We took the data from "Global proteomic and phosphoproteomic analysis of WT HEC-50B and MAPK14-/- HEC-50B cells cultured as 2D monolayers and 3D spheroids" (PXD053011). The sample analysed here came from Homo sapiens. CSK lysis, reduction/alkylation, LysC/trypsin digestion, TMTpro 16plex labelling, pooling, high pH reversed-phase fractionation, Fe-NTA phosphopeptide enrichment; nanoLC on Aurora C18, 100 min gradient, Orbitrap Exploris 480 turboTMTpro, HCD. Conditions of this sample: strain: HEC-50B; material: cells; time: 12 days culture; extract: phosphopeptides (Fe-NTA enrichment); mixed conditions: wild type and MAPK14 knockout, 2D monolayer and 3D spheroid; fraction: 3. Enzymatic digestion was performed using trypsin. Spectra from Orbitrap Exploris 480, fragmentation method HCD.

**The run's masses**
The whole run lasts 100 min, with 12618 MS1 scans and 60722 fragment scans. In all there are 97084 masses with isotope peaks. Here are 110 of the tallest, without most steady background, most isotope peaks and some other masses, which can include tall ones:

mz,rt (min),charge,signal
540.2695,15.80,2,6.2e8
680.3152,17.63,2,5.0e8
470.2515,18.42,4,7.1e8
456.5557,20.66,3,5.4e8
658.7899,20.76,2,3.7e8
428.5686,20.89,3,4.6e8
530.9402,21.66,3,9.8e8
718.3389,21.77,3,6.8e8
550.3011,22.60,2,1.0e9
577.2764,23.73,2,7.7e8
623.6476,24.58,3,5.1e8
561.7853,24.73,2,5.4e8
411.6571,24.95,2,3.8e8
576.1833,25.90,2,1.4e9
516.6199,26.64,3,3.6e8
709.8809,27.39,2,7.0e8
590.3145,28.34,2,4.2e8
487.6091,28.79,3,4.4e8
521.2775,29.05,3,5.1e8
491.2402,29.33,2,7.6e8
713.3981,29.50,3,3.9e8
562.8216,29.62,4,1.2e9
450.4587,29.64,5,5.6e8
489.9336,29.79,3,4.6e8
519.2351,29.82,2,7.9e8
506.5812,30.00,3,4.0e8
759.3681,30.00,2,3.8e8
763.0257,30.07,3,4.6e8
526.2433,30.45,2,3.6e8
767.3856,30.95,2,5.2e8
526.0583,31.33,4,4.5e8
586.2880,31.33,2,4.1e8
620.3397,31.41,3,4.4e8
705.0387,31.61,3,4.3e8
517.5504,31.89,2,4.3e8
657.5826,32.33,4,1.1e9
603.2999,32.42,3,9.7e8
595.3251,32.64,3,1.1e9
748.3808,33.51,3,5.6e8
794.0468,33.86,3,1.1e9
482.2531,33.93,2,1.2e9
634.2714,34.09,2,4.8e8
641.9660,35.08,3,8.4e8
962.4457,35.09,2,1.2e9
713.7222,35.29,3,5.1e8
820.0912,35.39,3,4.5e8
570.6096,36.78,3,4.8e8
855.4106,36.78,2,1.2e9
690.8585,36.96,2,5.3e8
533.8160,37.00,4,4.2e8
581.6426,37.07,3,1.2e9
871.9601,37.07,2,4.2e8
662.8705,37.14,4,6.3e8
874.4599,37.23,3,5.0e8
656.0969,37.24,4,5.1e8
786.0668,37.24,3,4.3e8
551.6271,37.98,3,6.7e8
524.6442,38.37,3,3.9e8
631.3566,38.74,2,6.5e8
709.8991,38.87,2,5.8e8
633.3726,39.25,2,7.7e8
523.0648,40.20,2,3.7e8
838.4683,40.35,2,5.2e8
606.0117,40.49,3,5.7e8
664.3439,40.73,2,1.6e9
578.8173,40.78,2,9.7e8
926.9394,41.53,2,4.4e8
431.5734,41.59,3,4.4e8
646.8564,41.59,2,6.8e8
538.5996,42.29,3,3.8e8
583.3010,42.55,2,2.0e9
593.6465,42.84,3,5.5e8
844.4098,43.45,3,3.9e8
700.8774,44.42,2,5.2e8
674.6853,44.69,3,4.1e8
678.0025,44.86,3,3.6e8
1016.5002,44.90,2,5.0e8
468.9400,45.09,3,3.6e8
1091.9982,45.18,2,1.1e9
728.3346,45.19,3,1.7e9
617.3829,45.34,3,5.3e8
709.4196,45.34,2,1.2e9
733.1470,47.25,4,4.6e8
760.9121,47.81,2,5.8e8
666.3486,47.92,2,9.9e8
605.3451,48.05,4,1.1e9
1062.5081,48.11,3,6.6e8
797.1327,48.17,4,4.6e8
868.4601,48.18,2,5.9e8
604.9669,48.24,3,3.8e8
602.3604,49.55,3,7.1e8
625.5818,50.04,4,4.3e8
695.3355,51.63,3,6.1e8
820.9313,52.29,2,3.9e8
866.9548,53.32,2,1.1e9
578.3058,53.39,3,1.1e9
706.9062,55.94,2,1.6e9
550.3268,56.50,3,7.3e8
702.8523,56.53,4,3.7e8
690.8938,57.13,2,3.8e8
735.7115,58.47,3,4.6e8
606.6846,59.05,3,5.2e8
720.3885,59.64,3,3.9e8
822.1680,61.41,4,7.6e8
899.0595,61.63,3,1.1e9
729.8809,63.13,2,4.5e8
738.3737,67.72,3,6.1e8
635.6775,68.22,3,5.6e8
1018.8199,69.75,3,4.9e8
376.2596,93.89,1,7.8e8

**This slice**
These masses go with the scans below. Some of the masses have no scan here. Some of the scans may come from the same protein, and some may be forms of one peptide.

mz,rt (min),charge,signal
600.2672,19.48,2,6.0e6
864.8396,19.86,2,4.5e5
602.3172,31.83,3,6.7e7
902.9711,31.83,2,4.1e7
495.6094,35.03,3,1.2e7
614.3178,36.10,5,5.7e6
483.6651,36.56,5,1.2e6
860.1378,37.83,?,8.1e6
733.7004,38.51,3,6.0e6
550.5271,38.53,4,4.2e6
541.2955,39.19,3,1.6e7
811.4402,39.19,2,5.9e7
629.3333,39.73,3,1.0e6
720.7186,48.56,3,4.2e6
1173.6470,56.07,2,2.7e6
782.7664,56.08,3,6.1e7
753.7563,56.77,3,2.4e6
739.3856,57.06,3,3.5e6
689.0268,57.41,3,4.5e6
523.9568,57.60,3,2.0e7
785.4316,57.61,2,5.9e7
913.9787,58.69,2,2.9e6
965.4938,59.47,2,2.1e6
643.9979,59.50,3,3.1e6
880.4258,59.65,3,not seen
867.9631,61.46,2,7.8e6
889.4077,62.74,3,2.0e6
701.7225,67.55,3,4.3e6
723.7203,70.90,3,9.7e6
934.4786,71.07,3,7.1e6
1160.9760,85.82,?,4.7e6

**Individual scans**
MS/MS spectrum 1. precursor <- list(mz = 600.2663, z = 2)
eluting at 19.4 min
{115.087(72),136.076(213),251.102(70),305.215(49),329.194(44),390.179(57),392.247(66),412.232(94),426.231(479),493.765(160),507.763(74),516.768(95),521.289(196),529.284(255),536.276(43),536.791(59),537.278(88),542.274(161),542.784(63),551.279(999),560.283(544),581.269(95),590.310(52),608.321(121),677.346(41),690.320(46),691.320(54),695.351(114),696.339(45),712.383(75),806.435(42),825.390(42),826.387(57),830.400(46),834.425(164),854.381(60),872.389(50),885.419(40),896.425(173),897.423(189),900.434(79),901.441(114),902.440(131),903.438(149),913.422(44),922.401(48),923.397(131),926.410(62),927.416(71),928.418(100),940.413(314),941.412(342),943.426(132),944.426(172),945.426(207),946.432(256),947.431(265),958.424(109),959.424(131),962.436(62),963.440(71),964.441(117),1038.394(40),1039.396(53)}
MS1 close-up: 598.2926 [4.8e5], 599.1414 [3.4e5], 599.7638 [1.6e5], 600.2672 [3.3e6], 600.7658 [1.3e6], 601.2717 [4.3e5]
Ion assignments:
392.247: b1
521.289: b2
608.321: b3
695.351: b4
426.231: b5^2+
507.763: b6^2+
251.102: y2-H3PO4
581.269: y5-H3PO4
590.310: b3-H2O
677.346: b4-H2O
834.425: b5-NH3
551.279: p-H3PO4^2+
136.076: imm. Y
305.215: cleaved tag
Potential peptides:
#1 [TMTpro]-SESSRYS[Phospho]: 0.98

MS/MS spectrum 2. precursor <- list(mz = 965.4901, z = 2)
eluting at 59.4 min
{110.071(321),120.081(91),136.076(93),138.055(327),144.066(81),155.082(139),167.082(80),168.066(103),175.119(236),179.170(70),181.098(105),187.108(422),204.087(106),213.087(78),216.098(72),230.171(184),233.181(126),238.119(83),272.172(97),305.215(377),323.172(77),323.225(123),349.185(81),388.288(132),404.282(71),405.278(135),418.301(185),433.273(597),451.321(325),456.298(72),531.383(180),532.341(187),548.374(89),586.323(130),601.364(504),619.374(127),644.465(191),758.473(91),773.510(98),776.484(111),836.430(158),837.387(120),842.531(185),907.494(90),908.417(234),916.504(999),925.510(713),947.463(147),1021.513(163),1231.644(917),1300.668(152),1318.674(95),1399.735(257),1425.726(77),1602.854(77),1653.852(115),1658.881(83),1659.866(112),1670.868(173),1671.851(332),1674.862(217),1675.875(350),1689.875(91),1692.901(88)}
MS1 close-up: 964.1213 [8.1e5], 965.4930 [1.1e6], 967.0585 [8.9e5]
Ion assignments:
175.119: y1
349.185: y3
837.387: y7
908.417: y8
1021.513: y9
1231.644: y11
433.273: b1
532.341: b2
1300.668: y12-H3PO4
1399.735: y13-H3PO4
601.364: b3-H3PO4
405.278: a1
916.504: p-H3PO4^2+
305.215: cleaved tag
Potential peptides:
#1 [TMTpro]-QVS[Phospho]PLLASQSWSSR: 0.99

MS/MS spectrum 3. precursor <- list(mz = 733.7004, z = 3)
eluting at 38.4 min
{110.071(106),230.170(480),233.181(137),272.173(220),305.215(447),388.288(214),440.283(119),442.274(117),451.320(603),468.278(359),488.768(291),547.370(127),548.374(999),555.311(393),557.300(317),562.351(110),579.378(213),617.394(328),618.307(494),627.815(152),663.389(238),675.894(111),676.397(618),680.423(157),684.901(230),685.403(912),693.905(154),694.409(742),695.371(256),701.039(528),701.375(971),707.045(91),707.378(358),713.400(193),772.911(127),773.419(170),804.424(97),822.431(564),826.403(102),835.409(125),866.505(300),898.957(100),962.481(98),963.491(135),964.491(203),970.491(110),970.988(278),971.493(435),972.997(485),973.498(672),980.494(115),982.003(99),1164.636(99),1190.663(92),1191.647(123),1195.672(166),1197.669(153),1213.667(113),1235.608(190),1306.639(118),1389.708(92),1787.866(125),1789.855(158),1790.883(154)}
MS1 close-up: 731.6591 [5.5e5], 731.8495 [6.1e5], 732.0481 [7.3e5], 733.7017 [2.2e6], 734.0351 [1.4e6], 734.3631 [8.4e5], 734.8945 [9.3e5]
Ion assignments:
451.320: y1
579.378: y2
680.423: y3
866.505: y4
442.274: b1
557.300: b2
713.400: b3
562.351: y2-NH3
772.911: y11-H3PO4^2+
488.768: b6-H3PO4^2+
1235.608: b9-H3PO4
618.307: b9-H3PO4^2+
685.403: a3
701.039: p-H3PO4^3+
110.071: imm. H
305.215: cleaved tag
701.375: p-H3PO4^3+ 13C
773.419: y11-H3PO4^2+ 13C
Potential peptides:
#1 [TMTpro]-HDRPPS[Phospho]SGDWTQK[TMTpro]: 0.95

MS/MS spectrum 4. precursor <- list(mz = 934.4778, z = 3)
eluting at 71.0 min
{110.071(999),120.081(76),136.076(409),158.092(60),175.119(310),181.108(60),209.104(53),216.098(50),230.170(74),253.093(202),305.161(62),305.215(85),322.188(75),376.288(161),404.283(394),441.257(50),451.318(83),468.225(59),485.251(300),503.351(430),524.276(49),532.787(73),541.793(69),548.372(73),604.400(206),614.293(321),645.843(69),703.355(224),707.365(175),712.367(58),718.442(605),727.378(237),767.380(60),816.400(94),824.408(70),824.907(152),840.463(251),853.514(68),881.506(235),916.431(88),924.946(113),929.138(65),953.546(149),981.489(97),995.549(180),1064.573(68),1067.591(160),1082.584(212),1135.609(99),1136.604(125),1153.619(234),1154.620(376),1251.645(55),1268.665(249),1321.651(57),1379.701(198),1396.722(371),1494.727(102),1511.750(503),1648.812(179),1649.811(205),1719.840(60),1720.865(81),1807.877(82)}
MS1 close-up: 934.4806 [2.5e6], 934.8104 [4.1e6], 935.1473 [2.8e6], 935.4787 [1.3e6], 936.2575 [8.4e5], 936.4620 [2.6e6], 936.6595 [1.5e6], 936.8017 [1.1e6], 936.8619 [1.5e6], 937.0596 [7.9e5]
Ion assignments:
175.119: y1
322.188: y2
485.251: y3
614.293: y4
727.378: y5
840.463: y6
953.546: y7
1067.591: y8
1154.620: y9
1268.665: y10
1396.722: y11
1511.750: y12
1648.812: y13
824.907: y13^2+
1719.840: y14
404.283: b1
503.351: b2
604.400: b3
718.442: b4
881.506: b5
995.549: b6
1082.584: b7
1153.619: b8
645.843: b9^2+
703.355: b10^2+
767.380: b11^2+
824.408: b12^2+
924.946: b14^2+
981.489: b15^2+
158.092: y1-NH3
305.161: y2-NH3
468.225: y3-NH3
1251.645: y10-NH3
1379.701: y11-NH3
1494.727: y12-NH3
816.400: y13-NH3^2+
1064.573: b7-H2O
1135.609: b8-H2O
916.431: b14-NH3^2+
376.288: a1
853.514: a5
181.108: internal AH-CO
209.104: internal AH
216.098: internal TN
253.093: internal HD
110.071: imm. H
120.081: imm. F
136.076: imm. Y
305.215: cleaved tag
1136.604: b8-H2O 13C
1649.811: y13 13C
Potential peptides:
#1 [TMTpro]-VVTNYNSAHDQNSNLLIEYFR: 0.99

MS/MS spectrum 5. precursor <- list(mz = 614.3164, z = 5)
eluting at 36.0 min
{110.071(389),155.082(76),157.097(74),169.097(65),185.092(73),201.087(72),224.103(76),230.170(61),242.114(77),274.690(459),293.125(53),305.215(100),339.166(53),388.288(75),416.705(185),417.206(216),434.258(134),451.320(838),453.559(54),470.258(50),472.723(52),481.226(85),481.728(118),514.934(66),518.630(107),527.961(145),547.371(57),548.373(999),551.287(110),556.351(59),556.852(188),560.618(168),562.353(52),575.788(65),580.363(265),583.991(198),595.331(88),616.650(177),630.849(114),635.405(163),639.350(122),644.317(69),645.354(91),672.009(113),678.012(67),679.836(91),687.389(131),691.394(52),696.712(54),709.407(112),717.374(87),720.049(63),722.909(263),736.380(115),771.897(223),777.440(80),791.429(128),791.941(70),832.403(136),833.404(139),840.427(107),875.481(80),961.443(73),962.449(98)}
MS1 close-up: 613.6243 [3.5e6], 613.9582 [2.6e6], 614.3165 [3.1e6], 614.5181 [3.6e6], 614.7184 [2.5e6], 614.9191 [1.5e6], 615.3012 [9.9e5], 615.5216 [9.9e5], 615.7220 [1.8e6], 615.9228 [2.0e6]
Ion assignments:
451.320: y1
548.373: y2
274.690: y2^2+
635.405: y3
575.788: b7^2+
644.317: b8^2+
679.836: b9^2+
453.559: b9^3+
736.380: b10^2+
771.897: b11^2+
514.934: b11^3+
840.427: b12^2+
560.618: b12^3+
616.650: b14^3+
678.012: b16^3+
580.363: b2-H2O
470.258: b6-H3PO4^2+
595.331: b8-H3PO4^2+
630.849: b9-H3PO4^2+
687.389: b10-H3PO4^2+
722.909: b11-H3PO4^2+
875.481: b14-H3PO4^2+
155.082: internal PG
157.097: internal PS-CO
169.097: internal PA
185.092: internal PS
224.103: internal SPG-H2O
242.114: internal SPG
339.166: internal PSPG
110.071: imm. H
305.215: cleaved tag
Potential peptides:
#1 [TMTpro]-RHSAS[Phospho]NLHALAHPAPSPGSC[Carbamidomethyl]SPK[TMTpro]: 0.60
#2 [TMTpro]-RHS[Phospho]ASNLHALAHPAPSPGSC[Carbamidomethyl]SPK[TMTpro]: 0.40
The site of the modification is ambiguous.

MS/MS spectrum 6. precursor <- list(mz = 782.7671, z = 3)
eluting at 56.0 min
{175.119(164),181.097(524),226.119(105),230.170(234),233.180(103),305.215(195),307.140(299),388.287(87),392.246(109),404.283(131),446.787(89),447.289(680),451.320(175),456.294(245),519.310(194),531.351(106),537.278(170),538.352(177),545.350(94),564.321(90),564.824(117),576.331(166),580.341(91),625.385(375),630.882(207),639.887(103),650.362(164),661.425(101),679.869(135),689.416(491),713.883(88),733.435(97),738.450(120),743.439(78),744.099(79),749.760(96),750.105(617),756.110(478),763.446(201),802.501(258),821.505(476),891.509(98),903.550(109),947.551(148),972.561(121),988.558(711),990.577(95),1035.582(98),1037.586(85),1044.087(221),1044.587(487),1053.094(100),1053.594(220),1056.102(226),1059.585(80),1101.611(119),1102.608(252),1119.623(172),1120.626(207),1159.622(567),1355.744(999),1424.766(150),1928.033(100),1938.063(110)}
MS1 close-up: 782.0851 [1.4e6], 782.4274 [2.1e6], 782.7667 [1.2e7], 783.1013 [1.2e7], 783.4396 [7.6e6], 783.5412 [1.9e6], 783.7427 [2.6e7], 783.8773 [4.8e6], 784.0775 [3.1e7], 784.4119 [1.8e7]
Ion assignments:
175.119: y1
537.278: y4
650.362: y5
763.446: y6
891.509: y7
988.558: y8
1102.608: y9
1159.622: y10
1355.744: y12
392.246: b1
679.869: b7^2+
1938.063: b12
1424.766: y13-H3PO4
447.289: b3-H3PO4^2+
545.350: b5-H3PO4^2+
630.882: b7-H3PO4^2+
743.439: b9-H3PO4^2+
750.105: p-H3PO4^3+
305.215: cleaved tag
Potential peptides:
#1 [TMTpro]-SK[TMTpro]S[Phospho]PVGNPQLIQFSR: 0.99

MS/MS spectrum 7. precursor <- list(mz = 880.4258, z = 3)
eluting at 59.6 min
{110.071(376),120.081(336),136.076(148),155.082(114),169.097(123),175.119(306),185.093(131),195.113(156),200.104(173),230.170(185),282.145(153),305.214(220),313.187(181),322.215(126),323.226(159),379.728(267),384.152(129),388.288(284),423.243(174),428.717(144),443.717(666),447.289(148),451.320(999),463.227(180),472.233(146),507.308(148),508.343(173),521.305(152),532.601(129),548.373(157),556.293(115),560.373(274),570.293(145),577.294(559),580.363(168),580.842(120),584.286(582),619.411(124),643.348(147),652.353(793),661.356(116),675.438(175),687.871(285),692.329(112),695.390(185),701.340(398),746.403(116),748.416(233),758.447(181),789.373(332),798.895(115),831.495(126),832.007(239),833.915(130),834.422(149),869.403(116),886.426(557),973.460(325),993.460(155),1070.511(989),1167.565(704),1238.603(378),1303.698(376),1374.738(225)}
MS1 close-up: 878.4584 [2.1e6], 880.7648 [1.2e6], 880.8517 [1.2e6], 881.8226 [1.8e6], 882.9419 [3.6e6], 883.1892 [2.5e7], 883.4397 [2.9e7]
Ion assignments:
175.119: y1
577.294: y5
789.373: y7
886.426: y8
443.717: y8^2+
973.460: y9
1070.511: y10
1167.565: y11
584.286: y11^2+
1238.603: y12
428.717: b4^2+
472.233: b5^2+
570.293: b7^2+
701.340: b9^2+
833.915: b12^2+
869.403: y8-NH3
322.215: b3-H3PO4^2+
758.447: b4-H3PO4
379.728: b4-H3PO4^2+
423.243: b5-H3PO4^2+
463.227: b5-H2O^2+
521.305: b7-H3PO4^2+
1303.698: b9-H3PO4
652.353: b9-H3PO4^2+
1374.738: b10-H3PO4
687.871: b10-H3PO4^2+
169.097: internal AP
185.093: internal SP
195.113: internal PP
282.145: internal PPS
120.081: imm. F
305.214: cleaved tag
834.422: b12^2+ 13C
Potential peptides:
#1 [TMTpro]-RLS[Phospho]DSPVFDAPPSPPDSLSDR: 0.99

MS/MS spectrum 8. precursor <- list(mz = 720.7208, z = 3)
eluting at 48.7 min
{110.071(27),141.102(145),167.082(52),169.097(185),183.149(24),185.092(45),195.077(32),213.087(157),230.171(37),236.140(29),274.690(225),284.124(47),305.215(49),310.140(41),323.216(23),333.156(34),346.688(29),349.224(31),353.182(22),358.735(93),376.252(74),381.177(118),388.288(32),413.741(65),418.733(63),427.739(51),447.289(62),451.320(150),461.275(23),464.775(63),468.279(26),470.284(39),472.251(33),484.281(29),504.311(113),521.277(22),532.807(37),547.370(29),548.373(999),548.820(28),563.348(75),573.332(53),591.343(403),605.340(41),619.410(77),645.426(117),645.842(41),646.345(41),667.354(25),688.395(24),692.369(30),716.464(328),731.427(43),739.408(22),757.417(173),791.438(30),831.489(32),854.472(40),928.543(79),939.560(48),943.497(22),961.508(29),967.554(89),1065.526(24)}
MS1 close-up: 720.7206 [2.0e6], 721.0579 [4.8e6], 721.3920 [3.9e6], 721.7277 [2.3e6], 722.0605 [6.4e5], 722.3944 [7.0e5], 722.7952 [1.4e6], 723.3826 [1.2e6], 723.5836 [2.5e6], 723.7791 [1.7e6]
Ion assignments:
451.320: y1
548.373: y2
274.690: y2^2+
645.426: y3
323.216: y3^2+
468.279: b1
605.340: b2
692.369: b3
346.688: b3^2+
791.438: b4
961.508: b6-H3PO4
110.071: imm. H
305.215: cleaved tag
Potential peptides:
#1 [TMTpro]-YHSVST[Phospho]PPVYPPK[TMTpro]: 0.65
#2 [TMTpro]-YHSVS[Phospho]TPPVYPPK[TMTpro]: 0.30
#3 [TMTpro]-YHSVSTPPVY[Phospho]PPK[TMTpro]: 0.05
The site of the modification is ambiguous.

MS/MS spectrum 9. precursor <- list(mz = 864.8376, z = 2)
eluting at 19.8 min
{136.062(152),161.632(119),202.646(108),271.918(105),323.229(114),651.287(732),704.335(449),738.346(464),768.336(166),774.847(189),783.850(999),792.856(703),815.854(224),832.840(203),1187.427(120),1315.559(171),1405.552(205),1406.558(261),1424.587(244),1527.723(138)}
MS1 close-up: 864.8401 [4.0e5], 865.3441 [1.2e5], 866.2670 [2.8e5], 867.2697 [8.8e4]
Ion assignments: none made
Potential peptides: unidentified

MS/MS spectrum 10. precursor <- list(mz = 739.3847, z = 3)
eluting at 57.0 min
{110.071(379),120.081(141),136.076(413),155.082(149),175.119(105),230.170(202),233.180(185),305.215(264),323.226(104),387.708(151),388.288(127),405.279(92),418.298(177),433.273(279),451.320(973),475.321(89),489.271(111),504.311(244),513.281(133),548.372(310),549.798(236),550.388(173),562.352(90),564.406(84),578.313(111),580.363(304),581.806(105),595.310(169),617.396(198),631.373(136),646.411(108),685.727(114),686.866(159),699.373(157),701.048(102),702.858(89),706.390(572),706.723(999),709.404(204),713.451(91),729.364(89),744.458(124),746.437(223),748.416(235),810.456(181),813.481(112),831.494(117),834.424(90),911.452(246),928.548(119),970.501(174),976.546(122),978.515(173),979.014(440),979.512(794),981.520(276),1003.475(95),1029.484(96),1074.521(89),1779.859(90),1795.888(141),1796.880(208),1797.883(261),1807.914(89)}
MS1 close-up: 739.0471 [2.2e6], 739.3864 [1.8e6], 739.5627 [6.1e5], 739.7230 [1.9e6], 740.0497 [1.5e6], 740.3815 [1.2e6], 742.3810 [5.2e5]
Ion assignments:
451.320: y1
580.363: y2
709.404: y3
810.456: y4
513.281: y6^2+
418.298: b1
475.321: b2
562.352: b3
631.373: b4-H3PO4
744.458: b5-H3PO4
831.494: b6-H3PO4
911.452: b6-H2O
1074.521: b7-H2O
706.723: p-H3PO4^3+
136.076: imm. Y
305.215: cleaved tag
Potential peptides:
#1 [TMTpro]-IGSS[Phospho]LSYVNTTEEK[TMTpro]: 0.65
#2 [TMTpro]-IGS[Phospho]SLSYVNTTEEK[TMTpro]: 0.30
The site of the modification is ambiguous.

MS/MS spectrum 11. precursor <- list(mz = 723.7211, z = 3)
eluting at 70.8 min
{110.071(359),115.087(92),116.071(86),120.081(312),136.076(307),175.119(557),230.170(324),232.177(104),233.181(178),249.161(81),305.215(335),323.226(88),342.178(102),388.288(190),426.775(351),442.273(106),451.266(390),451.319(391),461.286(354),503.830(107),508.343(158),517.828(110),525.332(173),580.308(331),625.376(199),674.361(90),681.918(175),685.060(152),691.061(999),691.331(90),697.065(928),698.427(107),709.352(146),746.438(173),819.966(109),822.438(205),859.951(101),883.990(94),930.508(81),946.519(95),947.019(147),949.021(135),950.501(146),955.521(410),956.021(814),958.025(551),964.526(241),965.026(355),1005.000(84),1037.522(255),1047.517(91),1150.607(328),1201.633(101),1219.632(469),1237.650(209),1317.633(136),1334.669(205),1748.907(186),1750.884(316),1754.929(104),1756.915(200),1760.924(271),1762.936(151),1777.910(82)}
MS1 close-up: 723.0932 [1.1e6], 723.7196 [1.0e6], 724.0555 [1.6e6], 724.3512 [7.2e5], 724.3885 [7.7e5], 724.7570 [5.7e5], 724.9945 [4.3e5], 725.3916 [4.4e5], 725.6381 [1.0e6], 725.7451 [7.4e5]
Ion assignments:
175.119: y1
451.266: y3
580.308: y4
709.352: y5
822.438: y6
950.501: y7
1037.522: y8
1150.607: y9
426.775: b2^2+
674.361: b6^2+
859.951: b9^2+
1219.632: y10-H3PO4
1334.669: y11-H3PO4
461.286: b3-H3PO4^2+
517.828: b4-H3PO4^2+
1201.633: b5-H2O
625.376: b6-H3PO4^2+
681.918: b7-H3PO4^2+
746.438: b8-H3PO4^2+
949.021: b11-H3PO4^2+
691.061: p-H3PO4^3+
136.076: imm. Y
305.215: cleaved tag
Potential peptides:
#1 [TMTpro]-K[TMTpro]DS[Phospho]LSQLEEYLR: 0.99

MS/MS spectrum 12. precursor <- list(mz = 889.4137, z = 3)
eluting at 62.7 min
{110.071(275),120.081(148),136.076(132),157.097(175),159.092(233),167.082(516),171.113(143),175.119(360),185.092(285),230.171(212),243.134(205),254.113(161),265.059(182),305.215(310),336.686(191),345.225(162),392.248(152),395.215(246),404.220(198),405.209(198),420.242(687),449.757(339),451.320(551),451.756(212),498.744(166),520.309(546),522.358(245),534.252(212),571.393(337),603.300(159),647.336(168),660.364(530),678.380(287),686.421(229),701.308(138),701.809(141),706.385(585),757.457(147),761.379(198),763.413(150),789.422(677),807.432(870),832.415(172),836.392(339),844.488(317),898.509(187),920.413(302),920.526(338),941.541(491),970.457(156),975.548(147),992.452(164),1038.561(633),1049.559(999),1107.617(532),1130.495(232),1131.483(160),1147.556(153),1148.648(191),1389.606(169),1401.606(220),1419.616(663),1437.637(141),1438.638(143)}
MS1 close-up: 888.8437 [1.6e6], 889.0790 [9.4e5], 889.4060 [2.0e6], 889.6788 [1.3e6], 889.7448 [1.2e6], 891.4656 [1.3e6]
Ion assignments:
175.119: y1
405.209: y3
534.252: y4
647.336: y5
761.379: y6
832.415: y7
992.452: y8
392.248: b1
520.309: b2
706.385: b3
807.432: b4
1049.559: b6
1419.616: y13-H3PO4
789.422: b4-H2O
159.092: imm. W
305.215: cleaved tag
Potential peptides:
#1 [TMTpro]-SQWTLEVPSSSS[Phospho]C[Carbamidomethyl]ANLETER isolated at M+1: 0.30
#2 [TMTpro]-SQWTLEVPSSS[Phospho]SC[Carbamidomethyl]ANLETER isolated at M+1: 0.25
#3 [TMTpro]-SQWTLEVPSS[Phospho]SSC[Carbamidomethyl]ANLETER isolated at M+1: 0.20
#4 [TMTpro]-SQWTLEVPS[Phospho]SSSC[Carbamidomethyl]ANLETER isolated at M+1: 0.20
The site of the modification is ambiguous.

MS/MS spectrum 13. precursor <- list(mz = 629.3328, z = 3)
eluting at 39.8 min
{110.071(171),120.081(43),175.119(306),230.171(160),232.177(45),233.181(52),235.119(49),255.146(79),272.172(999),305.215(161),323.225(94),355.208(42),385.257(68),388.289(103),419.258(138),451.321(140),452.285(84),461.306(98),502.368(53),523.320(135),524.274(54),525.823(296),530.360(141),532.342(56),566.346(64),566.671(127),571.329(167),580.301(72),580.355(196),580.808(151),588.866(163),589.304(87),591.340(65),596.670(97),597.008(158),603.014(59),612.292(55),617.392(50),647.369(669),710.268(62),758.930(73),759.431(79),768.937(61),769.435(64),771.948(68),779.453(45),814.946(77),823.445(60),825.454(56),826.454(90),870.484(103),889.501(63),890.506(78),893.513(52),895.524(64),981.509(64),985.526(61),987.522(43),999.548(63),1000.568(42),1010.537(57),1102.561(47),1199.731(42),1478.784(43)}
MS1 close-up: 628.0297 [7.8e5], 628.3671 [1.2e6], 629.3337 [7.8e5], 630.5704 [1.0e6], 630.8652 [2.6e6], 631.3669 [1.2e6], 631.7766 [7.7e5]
Ion assignments:
175.119: y1
272.172: y2
710.268: y5
419.258: b1
532.342: b2
647.369: b3
588.866: b5^2+
255.146: y2-NH3
355.208: y3-H3PO4
612.292: y5-H3PO4
571.329: y7-H3PO4^2+
580.355: b5-NH3^2+
758.930: b8-H3PO4^2+
596.670: p-H3PO4^3+
502.368: internal PK[TMTpro]-CO
530.360: internal PK[TMTpro]
305.215: cleaved tag
597.008: p-H3PO4^3+ 13C
759.431: b8-H3PO4^2+ 13C
Potential peptides:
#1 [TMTpro]-NIDPK[TMTpro]PC[Carbamidomethyl]T[Phospho]PR: 0.95

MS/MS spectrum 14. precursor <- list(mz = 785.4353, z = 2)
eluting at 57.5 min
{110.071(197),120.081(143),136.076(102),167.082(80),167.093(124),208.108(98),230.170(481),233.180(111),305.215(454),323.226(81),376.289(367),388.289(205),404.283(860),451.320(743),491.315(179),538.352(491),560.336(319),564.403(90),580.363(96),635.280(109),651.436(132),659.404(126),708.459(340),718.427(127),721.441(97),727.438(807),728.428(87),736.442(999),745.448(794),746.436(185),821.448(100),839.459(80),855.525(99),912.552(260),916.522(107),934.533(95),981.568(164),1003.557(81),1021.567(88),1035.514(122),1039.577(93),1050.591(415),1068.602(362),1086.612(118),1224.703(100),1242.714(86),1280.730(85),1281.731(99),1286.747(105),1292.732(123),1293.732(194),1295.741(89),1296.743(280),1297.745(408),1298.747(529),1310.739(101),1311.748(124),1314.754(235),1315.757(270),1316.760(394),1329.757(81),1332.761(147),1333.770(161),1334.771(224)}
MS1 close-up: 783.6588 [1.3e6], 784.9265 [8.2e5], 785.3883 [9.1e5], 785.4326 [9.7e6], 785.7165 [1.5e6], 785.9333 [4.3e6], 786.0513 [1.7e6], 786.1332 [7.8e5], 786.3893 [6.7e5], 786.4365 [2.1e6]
Ion assignments:
451.320: y1
538.352: y2
651.436: y3
708.459: y4
855.525: y5
912.552: y6
404.283: b1
491.315: b2
981.568: y7-H3PO4
1068.602: y8-H3PO4
560.336: b3-H3PO4
821.448: b6-H3PO4
934.533: b7-H3PO4
1021.567: b8-H3PO4
376.289: a1
736.442: p-H3PO4^2+
120.081: imm. F
305.215: cleaved tag
Potential peptides:
#1 [TMTpro]-VSS[Phospho]GFGLSK[TMTpro]: 0.90

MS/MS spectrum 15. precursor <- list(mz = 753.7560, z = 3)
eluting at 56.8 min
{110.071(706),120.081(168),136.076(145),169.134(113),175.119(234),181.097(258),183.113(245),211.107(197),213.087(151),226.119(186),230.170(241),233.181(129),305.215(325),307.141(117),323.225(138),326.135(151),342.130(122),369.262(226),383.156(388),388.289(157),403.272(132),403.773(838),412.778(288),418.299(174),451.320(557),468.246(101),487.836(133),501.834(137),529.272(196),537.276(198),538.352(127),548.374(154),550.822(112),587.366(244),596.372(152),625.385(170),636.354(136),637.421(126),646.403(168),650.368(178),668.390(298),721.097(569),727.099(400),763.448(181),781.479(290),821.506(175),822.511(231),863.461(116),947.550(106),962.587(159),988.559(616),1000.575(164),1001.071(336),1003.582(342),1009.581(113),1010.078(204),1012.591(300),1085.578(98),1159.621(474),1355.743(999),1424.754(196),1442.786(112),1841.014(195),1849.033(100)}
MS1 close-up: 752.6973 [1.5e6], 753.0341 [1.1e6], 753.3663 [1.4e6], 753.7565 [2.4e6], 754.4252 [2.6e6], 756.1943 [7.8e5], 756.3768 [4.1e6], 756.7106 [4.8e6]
Against scan 6, the neutral mass is about 87.03 Da lighter. Recurring here: scan 6's y1, y4, y5, y6, y8, y10 and y12. Moved by the same mass, divided by the ion's charge: scan 6's b7^2+ to 636.354 (b6^2+ here).
Ion assignments:
175.119: y1
537.276: y4
650.368: y5
763.448: y6
988.559: y8
1159.621: y10
1355.743: y12
369.262: b1^2+
550.822: b4^2+
636.354: b6^2+
1085.578: y9-NH3
1424.754: y13-H3PO4
403.773: b2-H3PO4^2+
501.834: b4-H3PO4^2+
587.366: b6-H3PO4^2+
721.097: p-H3PO4^3+
120.081: imm. F
305.215: cleaved tag
Potential peptides:
#1 [TMTpro]-K[TMTpro]S[Phospho]PVGNPQLIQFSR: 0.99

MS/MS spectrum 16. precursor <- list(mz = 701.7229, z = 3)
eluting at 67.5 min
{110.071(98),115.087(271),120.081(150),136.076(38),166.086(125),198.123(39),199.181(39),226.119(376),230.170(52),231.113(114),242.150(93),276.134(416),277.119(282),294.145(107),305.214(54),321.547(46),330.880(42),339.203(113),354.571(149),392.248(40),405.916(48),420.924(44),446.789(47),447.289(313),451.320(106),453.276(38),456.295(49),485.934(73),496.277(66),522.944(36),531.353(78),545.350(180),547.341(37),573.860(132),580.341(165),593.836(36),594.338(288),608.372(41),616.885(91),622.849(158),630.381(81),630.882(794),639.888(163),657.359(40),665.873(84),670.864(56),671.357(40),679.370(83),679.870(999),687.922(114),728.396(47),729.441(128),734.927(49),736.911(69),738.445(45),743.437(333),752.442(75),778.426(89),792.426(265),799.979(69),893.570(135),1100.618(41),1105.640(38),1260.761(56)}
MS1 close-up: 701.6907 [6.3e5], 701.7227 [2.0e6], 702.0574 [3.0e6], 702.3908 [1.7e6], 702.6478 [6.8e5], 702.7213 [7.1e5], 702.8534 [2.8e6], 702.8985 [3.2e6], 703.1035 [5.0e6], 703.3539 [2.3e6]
Relative to scan 6, this peptide measures about 243.13 Da lighter. Recurring here: scan 6's b1 and b7^2+. Shifted by that mass: scan 6's y4 to 294.145 (y2 here).
Ion assignments:
166.086: y1
294.145: y2
392.248: b1
496.277: b3^2+
594.338: b5^2+
622.849: b6^2+
679.870: b7^2+
728.396: b8^2+
792.426: b9^2+
276.134: y2-H2O
277.119: y2-NH3
893.570: b3-H3PO4
447.289: b3-H3PO4^2+
545.350: b5-H3PO4^2+
573.860: b6-H3PO4^2+
1260.761: b7-H3PO4
630.882: b7-H3PO4^2+
670.864: b7-H2O^2+
671.357: b7-NH3^2+
743.437: b9-H3PO4^2+
799.979: b10-H3PO4^2+
198.123: internal PQ-CO
226.119: internal PQ
242.150: internal QL
339.203: internal PQL
120.081: imm. F
305.214: cleaved tag
Potential peptides:
#1 [TMTpro]-SK[TMTpro]S[Phospho]PVGNPQLIQF: 0.98

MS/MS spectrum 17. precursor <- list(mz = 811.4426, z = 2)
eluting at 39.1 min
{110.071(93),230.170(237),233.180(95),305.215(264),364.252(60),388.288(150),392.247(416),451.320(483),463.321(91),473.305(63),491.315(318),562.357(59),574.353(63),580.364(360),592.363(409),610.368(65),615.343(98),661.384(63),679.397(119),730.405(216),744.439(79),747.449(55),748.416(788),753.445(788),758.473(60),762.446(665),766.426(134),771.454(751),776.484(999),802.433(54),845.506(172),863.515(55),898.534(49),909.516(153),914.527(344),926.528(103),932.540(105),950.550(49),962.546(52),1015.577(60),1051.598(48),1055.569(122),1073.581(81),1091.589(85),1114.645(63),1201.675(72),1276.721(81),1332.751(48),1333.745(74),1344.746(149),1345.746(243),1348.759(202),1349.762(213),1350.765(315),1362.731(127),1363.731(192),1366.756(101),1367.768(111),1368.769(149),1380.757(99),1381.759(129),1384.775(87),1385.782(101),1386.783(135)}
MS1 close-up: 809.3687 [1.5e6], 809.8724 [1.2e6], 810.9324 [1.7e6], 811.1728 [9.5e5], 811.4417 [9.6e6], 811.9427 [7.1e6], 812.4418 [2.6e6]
Ion assignments:
451.320: y1
580.364: y2
776.484: y4
392.247: b1
491.315: b2
592.363: b3
679.397: b4
562.357: y2-H2O
758.473: y4-H2O
845.506: y5-H3PO4
932.540: y6-H3PO4
473.305: b2-H2O
574.353: b3-H2O
661.384: b4-H2O
748.416: b5-H3PO4
1073.581: b8-H3PO4
364.252: a1
463.321: a2
762.446: p-H3PO4^2+
802.433: p-H2O^2+
305.215: cleaved tag
Potential peptides:
#1 [TMTpro]-SVTSS[Phospho]PVEK[TMTpro]: 0.95

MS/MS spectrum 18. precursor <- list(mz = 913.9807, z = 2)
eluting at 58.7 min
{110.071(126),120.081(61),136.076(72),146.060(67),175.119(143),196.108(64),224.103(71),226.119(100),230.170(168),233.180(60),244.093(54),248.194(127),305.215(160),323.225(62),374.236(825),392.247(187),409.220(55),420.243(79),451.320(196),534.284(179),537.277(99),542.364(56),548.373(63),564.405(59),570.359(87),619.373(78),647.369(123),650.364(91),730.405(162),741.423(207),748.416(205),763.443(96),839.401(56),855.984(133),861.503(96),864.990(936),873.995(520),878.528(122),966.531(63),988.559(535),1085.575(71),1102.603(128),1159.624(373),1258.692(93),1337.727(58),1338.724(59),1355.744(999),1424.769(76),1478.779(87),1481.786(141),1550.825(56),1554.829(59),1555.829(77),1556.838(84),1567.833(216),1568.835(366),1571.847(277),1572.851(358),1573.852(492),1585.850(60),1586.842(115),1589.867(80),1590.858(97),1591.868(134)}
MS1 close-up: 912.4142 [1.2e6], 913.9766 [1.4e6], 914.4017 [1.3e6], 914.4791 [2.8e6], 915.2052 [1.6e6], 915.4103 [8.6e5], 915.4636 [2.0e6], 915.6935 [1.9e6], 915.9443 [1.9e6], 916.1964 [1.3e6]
Compared with scan 15, this peptide measures about 432.30 Da lighter. The peaks in common include that scan's y1, y4, y5, y6, y8, y10 and y12.
Ion assignments:
175.119: y1
409.220: y3
537.277: y4
650.364: y5
763.443: y6
988.559: y8
1102.603: y9
1159.624: y10
1258.692: y11
1355.744: y12
839.401: b5
1085.575: y9-NH3
1337.727: y12-H2O
1338.724: y12-NH3
570.359: b3-H3PO4
741.423: b5-H3PO4
966.531: b7-H3PO4
864.990: p-H3PO4^2+
120.081: imm. F
305.215: cleaved tag
Potential peptides:
#1 [TMTpro]-S[Phospho]PVGNPQLIQFSR: 0.99

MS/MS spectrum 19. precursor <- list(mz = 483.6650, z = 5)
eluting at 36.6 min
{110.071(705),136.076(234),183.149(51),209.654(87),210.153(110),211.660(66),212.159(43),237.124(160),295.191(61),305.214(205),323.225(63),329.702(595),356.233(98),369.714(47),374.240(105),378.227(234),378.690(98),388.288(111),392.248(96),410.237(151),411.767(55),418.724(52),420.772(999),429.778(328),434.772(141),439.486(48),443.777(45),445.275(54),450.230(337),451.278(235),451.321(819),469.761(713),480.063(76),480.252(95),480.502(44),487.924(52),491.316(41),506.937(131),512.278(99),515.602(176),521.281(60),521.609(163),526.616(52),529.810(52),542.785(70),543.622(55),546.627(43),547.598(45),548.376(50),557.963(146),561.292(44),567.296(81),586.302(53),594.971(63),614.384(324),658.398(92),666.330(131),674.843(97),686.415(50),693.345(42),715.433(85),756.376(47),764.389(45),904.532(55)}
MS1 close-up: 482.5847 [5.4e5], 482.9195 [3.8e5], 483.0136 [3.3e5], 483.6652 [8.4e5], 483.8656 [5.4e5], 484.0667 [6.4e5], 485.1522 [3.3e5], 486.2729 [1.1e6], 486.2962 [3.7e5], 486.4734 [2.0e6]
Ion assignments:
451.321: y1
614.384: y2
715.433: y3
392.248: b1
491.316: b2
410.237: b5^2+
674.843: b9^2+
450.230: b9^3+
487.924: b10^3+
521.609: b11^3+
567.296: b12^3+
666.330: b9-NH3^2+
480.063: p-H2O^5+
110.071: imm. H
136.076: imm. Y
305.214: cleaved tag
Potential peptides:
#1 [TMTpro]-SVGRDEREDITHTYK[TMTpro]: 0.95

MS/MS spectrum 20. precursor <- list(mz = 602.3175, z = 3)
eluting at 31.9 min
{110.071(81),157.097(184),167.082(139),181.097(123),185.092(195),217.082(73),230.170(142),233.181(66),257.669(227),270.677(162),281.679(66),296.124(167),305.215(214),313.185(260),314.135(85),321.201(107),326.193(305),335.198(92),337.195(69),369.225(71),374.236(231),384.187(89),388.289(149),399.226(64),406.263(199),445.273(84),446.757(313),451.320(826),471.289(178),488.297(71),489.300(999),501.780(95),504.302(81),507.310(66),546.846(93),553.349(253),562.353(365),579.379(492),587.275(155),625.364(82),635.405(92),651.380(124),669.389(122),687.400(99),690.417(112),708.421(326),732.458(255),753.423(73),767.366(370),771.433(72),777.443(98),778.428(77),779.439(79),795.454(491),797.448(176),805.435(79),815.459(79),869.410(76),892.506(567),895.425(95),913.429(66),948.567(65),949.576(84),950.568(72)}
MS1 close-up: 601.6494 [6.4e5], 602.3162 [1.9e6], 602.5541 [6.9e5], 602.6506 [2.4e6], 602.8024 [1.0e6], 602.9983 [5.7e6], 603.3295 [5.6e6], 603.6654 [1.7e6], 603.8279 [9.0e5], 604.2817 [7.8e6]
Ion assignments:
451.320: y1
579.379: y2
708.421: y3
795.454: y4
892.506: y5
446.757: y5^2+
406.263: b1
587.275: b2
913.429: b5
562.353: y2-NH3
281.679: y2-NH3^2+
690.417: y3-H2O
777.443: y4-H2O
778.428: y4-NH3
501.780: y6-H2O^2+
489.300: b2-H3PO4
687.400: b4-H3PO4
767.366: b4-H2O
815.459: b5-H3PO4
895.425: b5-H2O
157.097: internal PS-CO
167.082: internal PS-H2O
185.092: internal PS
217.082: internal SE
296.124: internal PSE-H2O
314.135: internal PSE
305.215: cleaved tag
Potential peptides:
#1 [TMTpro]-TT[Phospho]PTQPSEQK[TMTpro]: 0.98

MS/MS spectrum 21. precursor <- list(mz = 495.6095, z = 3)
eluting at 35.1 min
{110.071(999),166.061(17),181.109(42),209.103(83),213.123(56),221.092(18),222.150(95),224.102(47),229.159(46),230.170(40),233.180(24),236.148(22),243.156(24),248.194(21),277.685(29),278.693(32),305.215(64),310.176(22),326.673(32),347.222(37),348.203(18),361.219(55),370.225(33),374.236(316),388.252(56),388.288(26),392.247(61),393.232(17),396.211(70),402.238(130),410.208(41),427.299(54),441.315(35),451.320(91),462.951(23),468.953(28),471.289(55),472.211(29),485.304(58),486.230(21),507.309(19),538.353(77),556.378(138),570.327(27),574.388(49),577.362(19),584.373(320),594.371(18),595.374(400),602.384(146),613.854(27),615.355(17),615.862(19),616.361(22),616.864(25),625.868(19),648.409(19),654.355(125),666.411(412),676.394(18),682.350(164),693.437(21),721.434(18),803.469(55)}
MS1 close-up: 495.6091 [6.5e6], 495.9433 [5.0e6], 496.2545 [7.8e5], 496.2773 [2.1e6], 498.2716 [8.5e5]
Ion assignments:
451.320: y1
538.353: y2
595.374: y3
666.411: y4
803.469: y5
402.238: y5^2+
507.309: y7^2+
472.211: b1
682.350: b3
410.208: b4^2+
577.362: y3-H2O
393.232: y5-H2O^2+
471.289: b2-H3PO4
584.373: b3-H3PO4
721.434: b4-H3PO4
361.219: b4-H3PO4^2+
654.355: a3
462.951: p-H3PO4^3+
181.109: internal HA-CO
209.103: internal HA
348.203: internal PLH
110.071: imm. H
305.215: cleaved tag
Potential peptides:
#1 [TMTpro]-S[Phospho]PLHAGSK[TMTpro]: 0.99

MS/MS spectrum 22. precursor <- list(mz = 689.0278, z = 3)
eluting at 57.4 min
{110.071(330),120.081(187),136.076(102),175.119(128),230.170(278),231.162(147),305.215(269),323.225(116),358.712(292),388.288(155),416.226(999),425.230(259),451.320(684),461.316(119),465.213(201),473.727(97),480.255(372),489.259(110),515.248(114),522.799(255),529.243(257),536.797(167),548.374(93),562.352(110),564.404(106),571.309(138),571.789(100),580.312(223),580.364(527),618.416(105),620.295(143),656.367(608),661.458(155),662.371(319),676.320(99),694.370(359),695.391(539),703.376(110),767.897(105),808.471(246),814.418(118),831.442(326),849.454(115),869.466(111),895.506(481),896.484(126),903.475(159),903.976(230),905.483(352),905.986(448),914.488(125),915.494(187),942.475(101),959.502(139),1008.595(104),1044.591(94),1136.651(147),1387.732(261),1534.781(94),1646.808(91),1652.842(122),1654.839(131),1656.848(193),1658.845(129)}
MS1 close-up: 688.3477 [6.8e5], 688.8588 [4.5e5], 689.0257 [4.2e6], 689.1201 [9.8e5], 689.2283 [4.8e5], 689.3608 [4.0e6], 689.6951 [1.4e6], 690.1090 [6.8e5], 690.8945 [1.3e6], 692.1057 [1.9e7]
Ion assignments:
451.320: y1
580.364: y2
695.391: y3
808.471: y4
895.506: y5
1008.595: y6
1136.651: y7
461.316: b1
231.162: b1^2+
465.213: b4^2+
529.243: b5^2+
562.352: y2-H2O
358.712: b3-H3PO4^2+
831.442: b4-H3PO4
416.226: b4-H3PO4^2+
959.502: b5-H3PO4
480.255: b5-H3PO4^2+
536.797: b6-H3PO4^2+
580.312: b7-H3PO4^2+
620.295: b7-H2O^2+
1387.732: b9-H3PO4
694.370: b9-H3PO4^2+
656.367: p-H3PO4^3+
305.215: cleaved tag
Potential peptides:
#1 [TMTpro]-RWS[Phospho]DQLSLDEK[TMTpro]: 0.99

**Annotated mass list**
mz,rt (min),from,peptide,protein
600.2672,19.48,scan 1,[TMTpro]-SESSRYS[Phospho],NKTR
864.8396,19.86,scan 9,unknown,-
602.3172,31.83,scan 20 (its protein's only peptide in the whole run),[TMTpro]-TT[Phospho]PTQPSEQK[TMTpro],SCAF4 (rests on one peptide)
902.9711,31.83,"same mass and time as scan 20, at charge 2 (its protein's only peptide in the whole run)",[TMTpro]-TT[Phospho]PTQPSEQK[TMTpro],SCAF4 (rests on one peptide)
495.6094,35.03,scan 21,[TMTpro]-S[Phospho]PLHAGSK[TMTpro],MARF1
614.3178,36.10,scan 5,[TMTpro]-RHSAS[Phospho]NLHALAHPAPSPGSC[Carbamidomethyl]SPK[TMTpro] (site uncertain),ZFP36L2
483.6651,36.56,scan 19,[TMTpro]-SVGRDEREDITHTYK[TMTpro],TGM2
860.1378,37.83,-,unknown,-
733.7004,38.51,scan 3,[TMTpro]-HDRPPS[Phospho]SGDWTQK[TMTpro],KATNIP
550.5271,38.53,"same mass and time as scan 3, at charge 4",[TMTpro]-HDRPPS[Phospho]SGDWTQK[TMTpro],KATNIP
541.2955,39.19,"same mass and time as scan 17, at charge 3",[TMTpro]-SVTSS[Phospho]PVEK[TMTpro],MARF1
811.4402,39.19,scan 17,[TMTpro]-SVTSS[Phospho]PVEK[TMTpro],MARF1
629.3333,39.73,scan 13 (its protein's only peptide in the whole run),[TMTpro]-NIDPK[TMTpro]PC[Carbamidomethyl]T[Phospho]PR,DAZAP1 (rests on one peptide)
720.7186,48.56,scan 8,[TMTpro]-YHSVST[Phospho]PPVYPPK[TMTpro] (site uncertain),WDFY3
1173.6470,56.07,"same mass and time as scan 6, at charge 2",[TMTpro]-SK[TMTpro]S[Phospho]PVGNPQLIQFSR,MARF1
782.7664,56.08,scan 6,[TMTpro]-SK[TMTpro]S[Phospho]PVGNPQLIQFSR,MARF1
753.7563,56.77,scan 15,[TMTpro]-K[TMTpro]S[Phospho]PVGNPQLIQFSR,MARF1
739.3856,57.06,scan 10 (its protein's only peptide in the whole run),[TMTpro]-IGSS[Phospho]LSYVNTTEEK[TMTpro] (site uncertain),USP32 (rests on one peptide)
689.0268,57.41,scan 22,[TMTpro]-RWS[Phospho]DQLSLDEK[TMTpro],WDFY3
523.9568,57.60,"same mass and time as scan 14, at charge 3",[TMTpro]-VSS[Phospho]GFGLSK[TMTpro],WDFY3
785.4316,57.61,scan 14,[TMTpro]-VSS[Phospho]GFGLSK[TMTpro],WDFY3
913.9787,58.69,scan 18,[TMTpro]-S[Phospho]PVGNPQLIQFSR,MARF1
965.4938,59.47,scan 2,[TMTpro]-QVS[Phospho]PLLASQSWSSR,MARF1
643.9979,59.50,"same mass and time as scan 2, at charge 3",[TMTpro]-QVS[Phospho]PLLASQSWSSR,MARF1
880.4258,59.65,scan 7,[TMTpro]-RLS[Phospho]DSPVFDAPPSPPDSLSDR,ZFP36L2
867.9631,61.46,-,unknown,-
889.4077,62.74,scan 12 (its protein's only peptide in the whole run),[TMTpro]-SQWTLEVPSSSS[Phospho]C[Carbamidomethyl]ANLETER isolated at M+1 (site uncertain),ARHGAP31 (rests on one peptide)
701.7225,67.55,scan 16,[TMTpro]-SK[TMTpro]S[Phospho]PVGNPQLIQF,MARF1
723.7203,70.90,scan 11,[TMTpro]-K[TMTpro]DS[Phospho]LSQLEEYLR,KATNIP
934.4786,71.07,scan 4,[TMTpro]-VVTNYNSAHDQNSNLLIEYFR,TGM2
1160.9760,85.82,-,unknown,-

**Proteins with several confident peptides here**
- Scans 2, 6, 15, 16, 17, 18 and 21: 7 peptides of Meiosis regulator and mRNA stability factor 1 (MARF1, Q9Y4F3). These scans cover residues 66-73, 712-720, 744-757 and 1091-1105 of its 1742 residues.
- Scans 3 and 11: 2 peptides of Katanin-interacting protein (KATNIP, O60303). These scans cover residues 228-240 and 689-700 of its 1618 residues.
- Scans 4 and 19: 2 peptides of Protein-glutamine gamma-glutamyltransferase 2 (TGM2, P21980). These scans cover residues 297-317 and 430-444 of its 687 residues.
- Scans 5 and 7: 2 peptides of mRNA decay activator protein ZFP36L2 (ZFP36L2, P47974). These scans cover residues 55-77 and 436-456 of its 494 residues.
- Scans 8, 14 and 22: 3 peptides of WD repeat and FYVE domain-containing protein 3 (WDFY3, Q8IZQ1). These scans cover residues 813-825, 2276-2284 and 3333-3343 of its 3526 residues.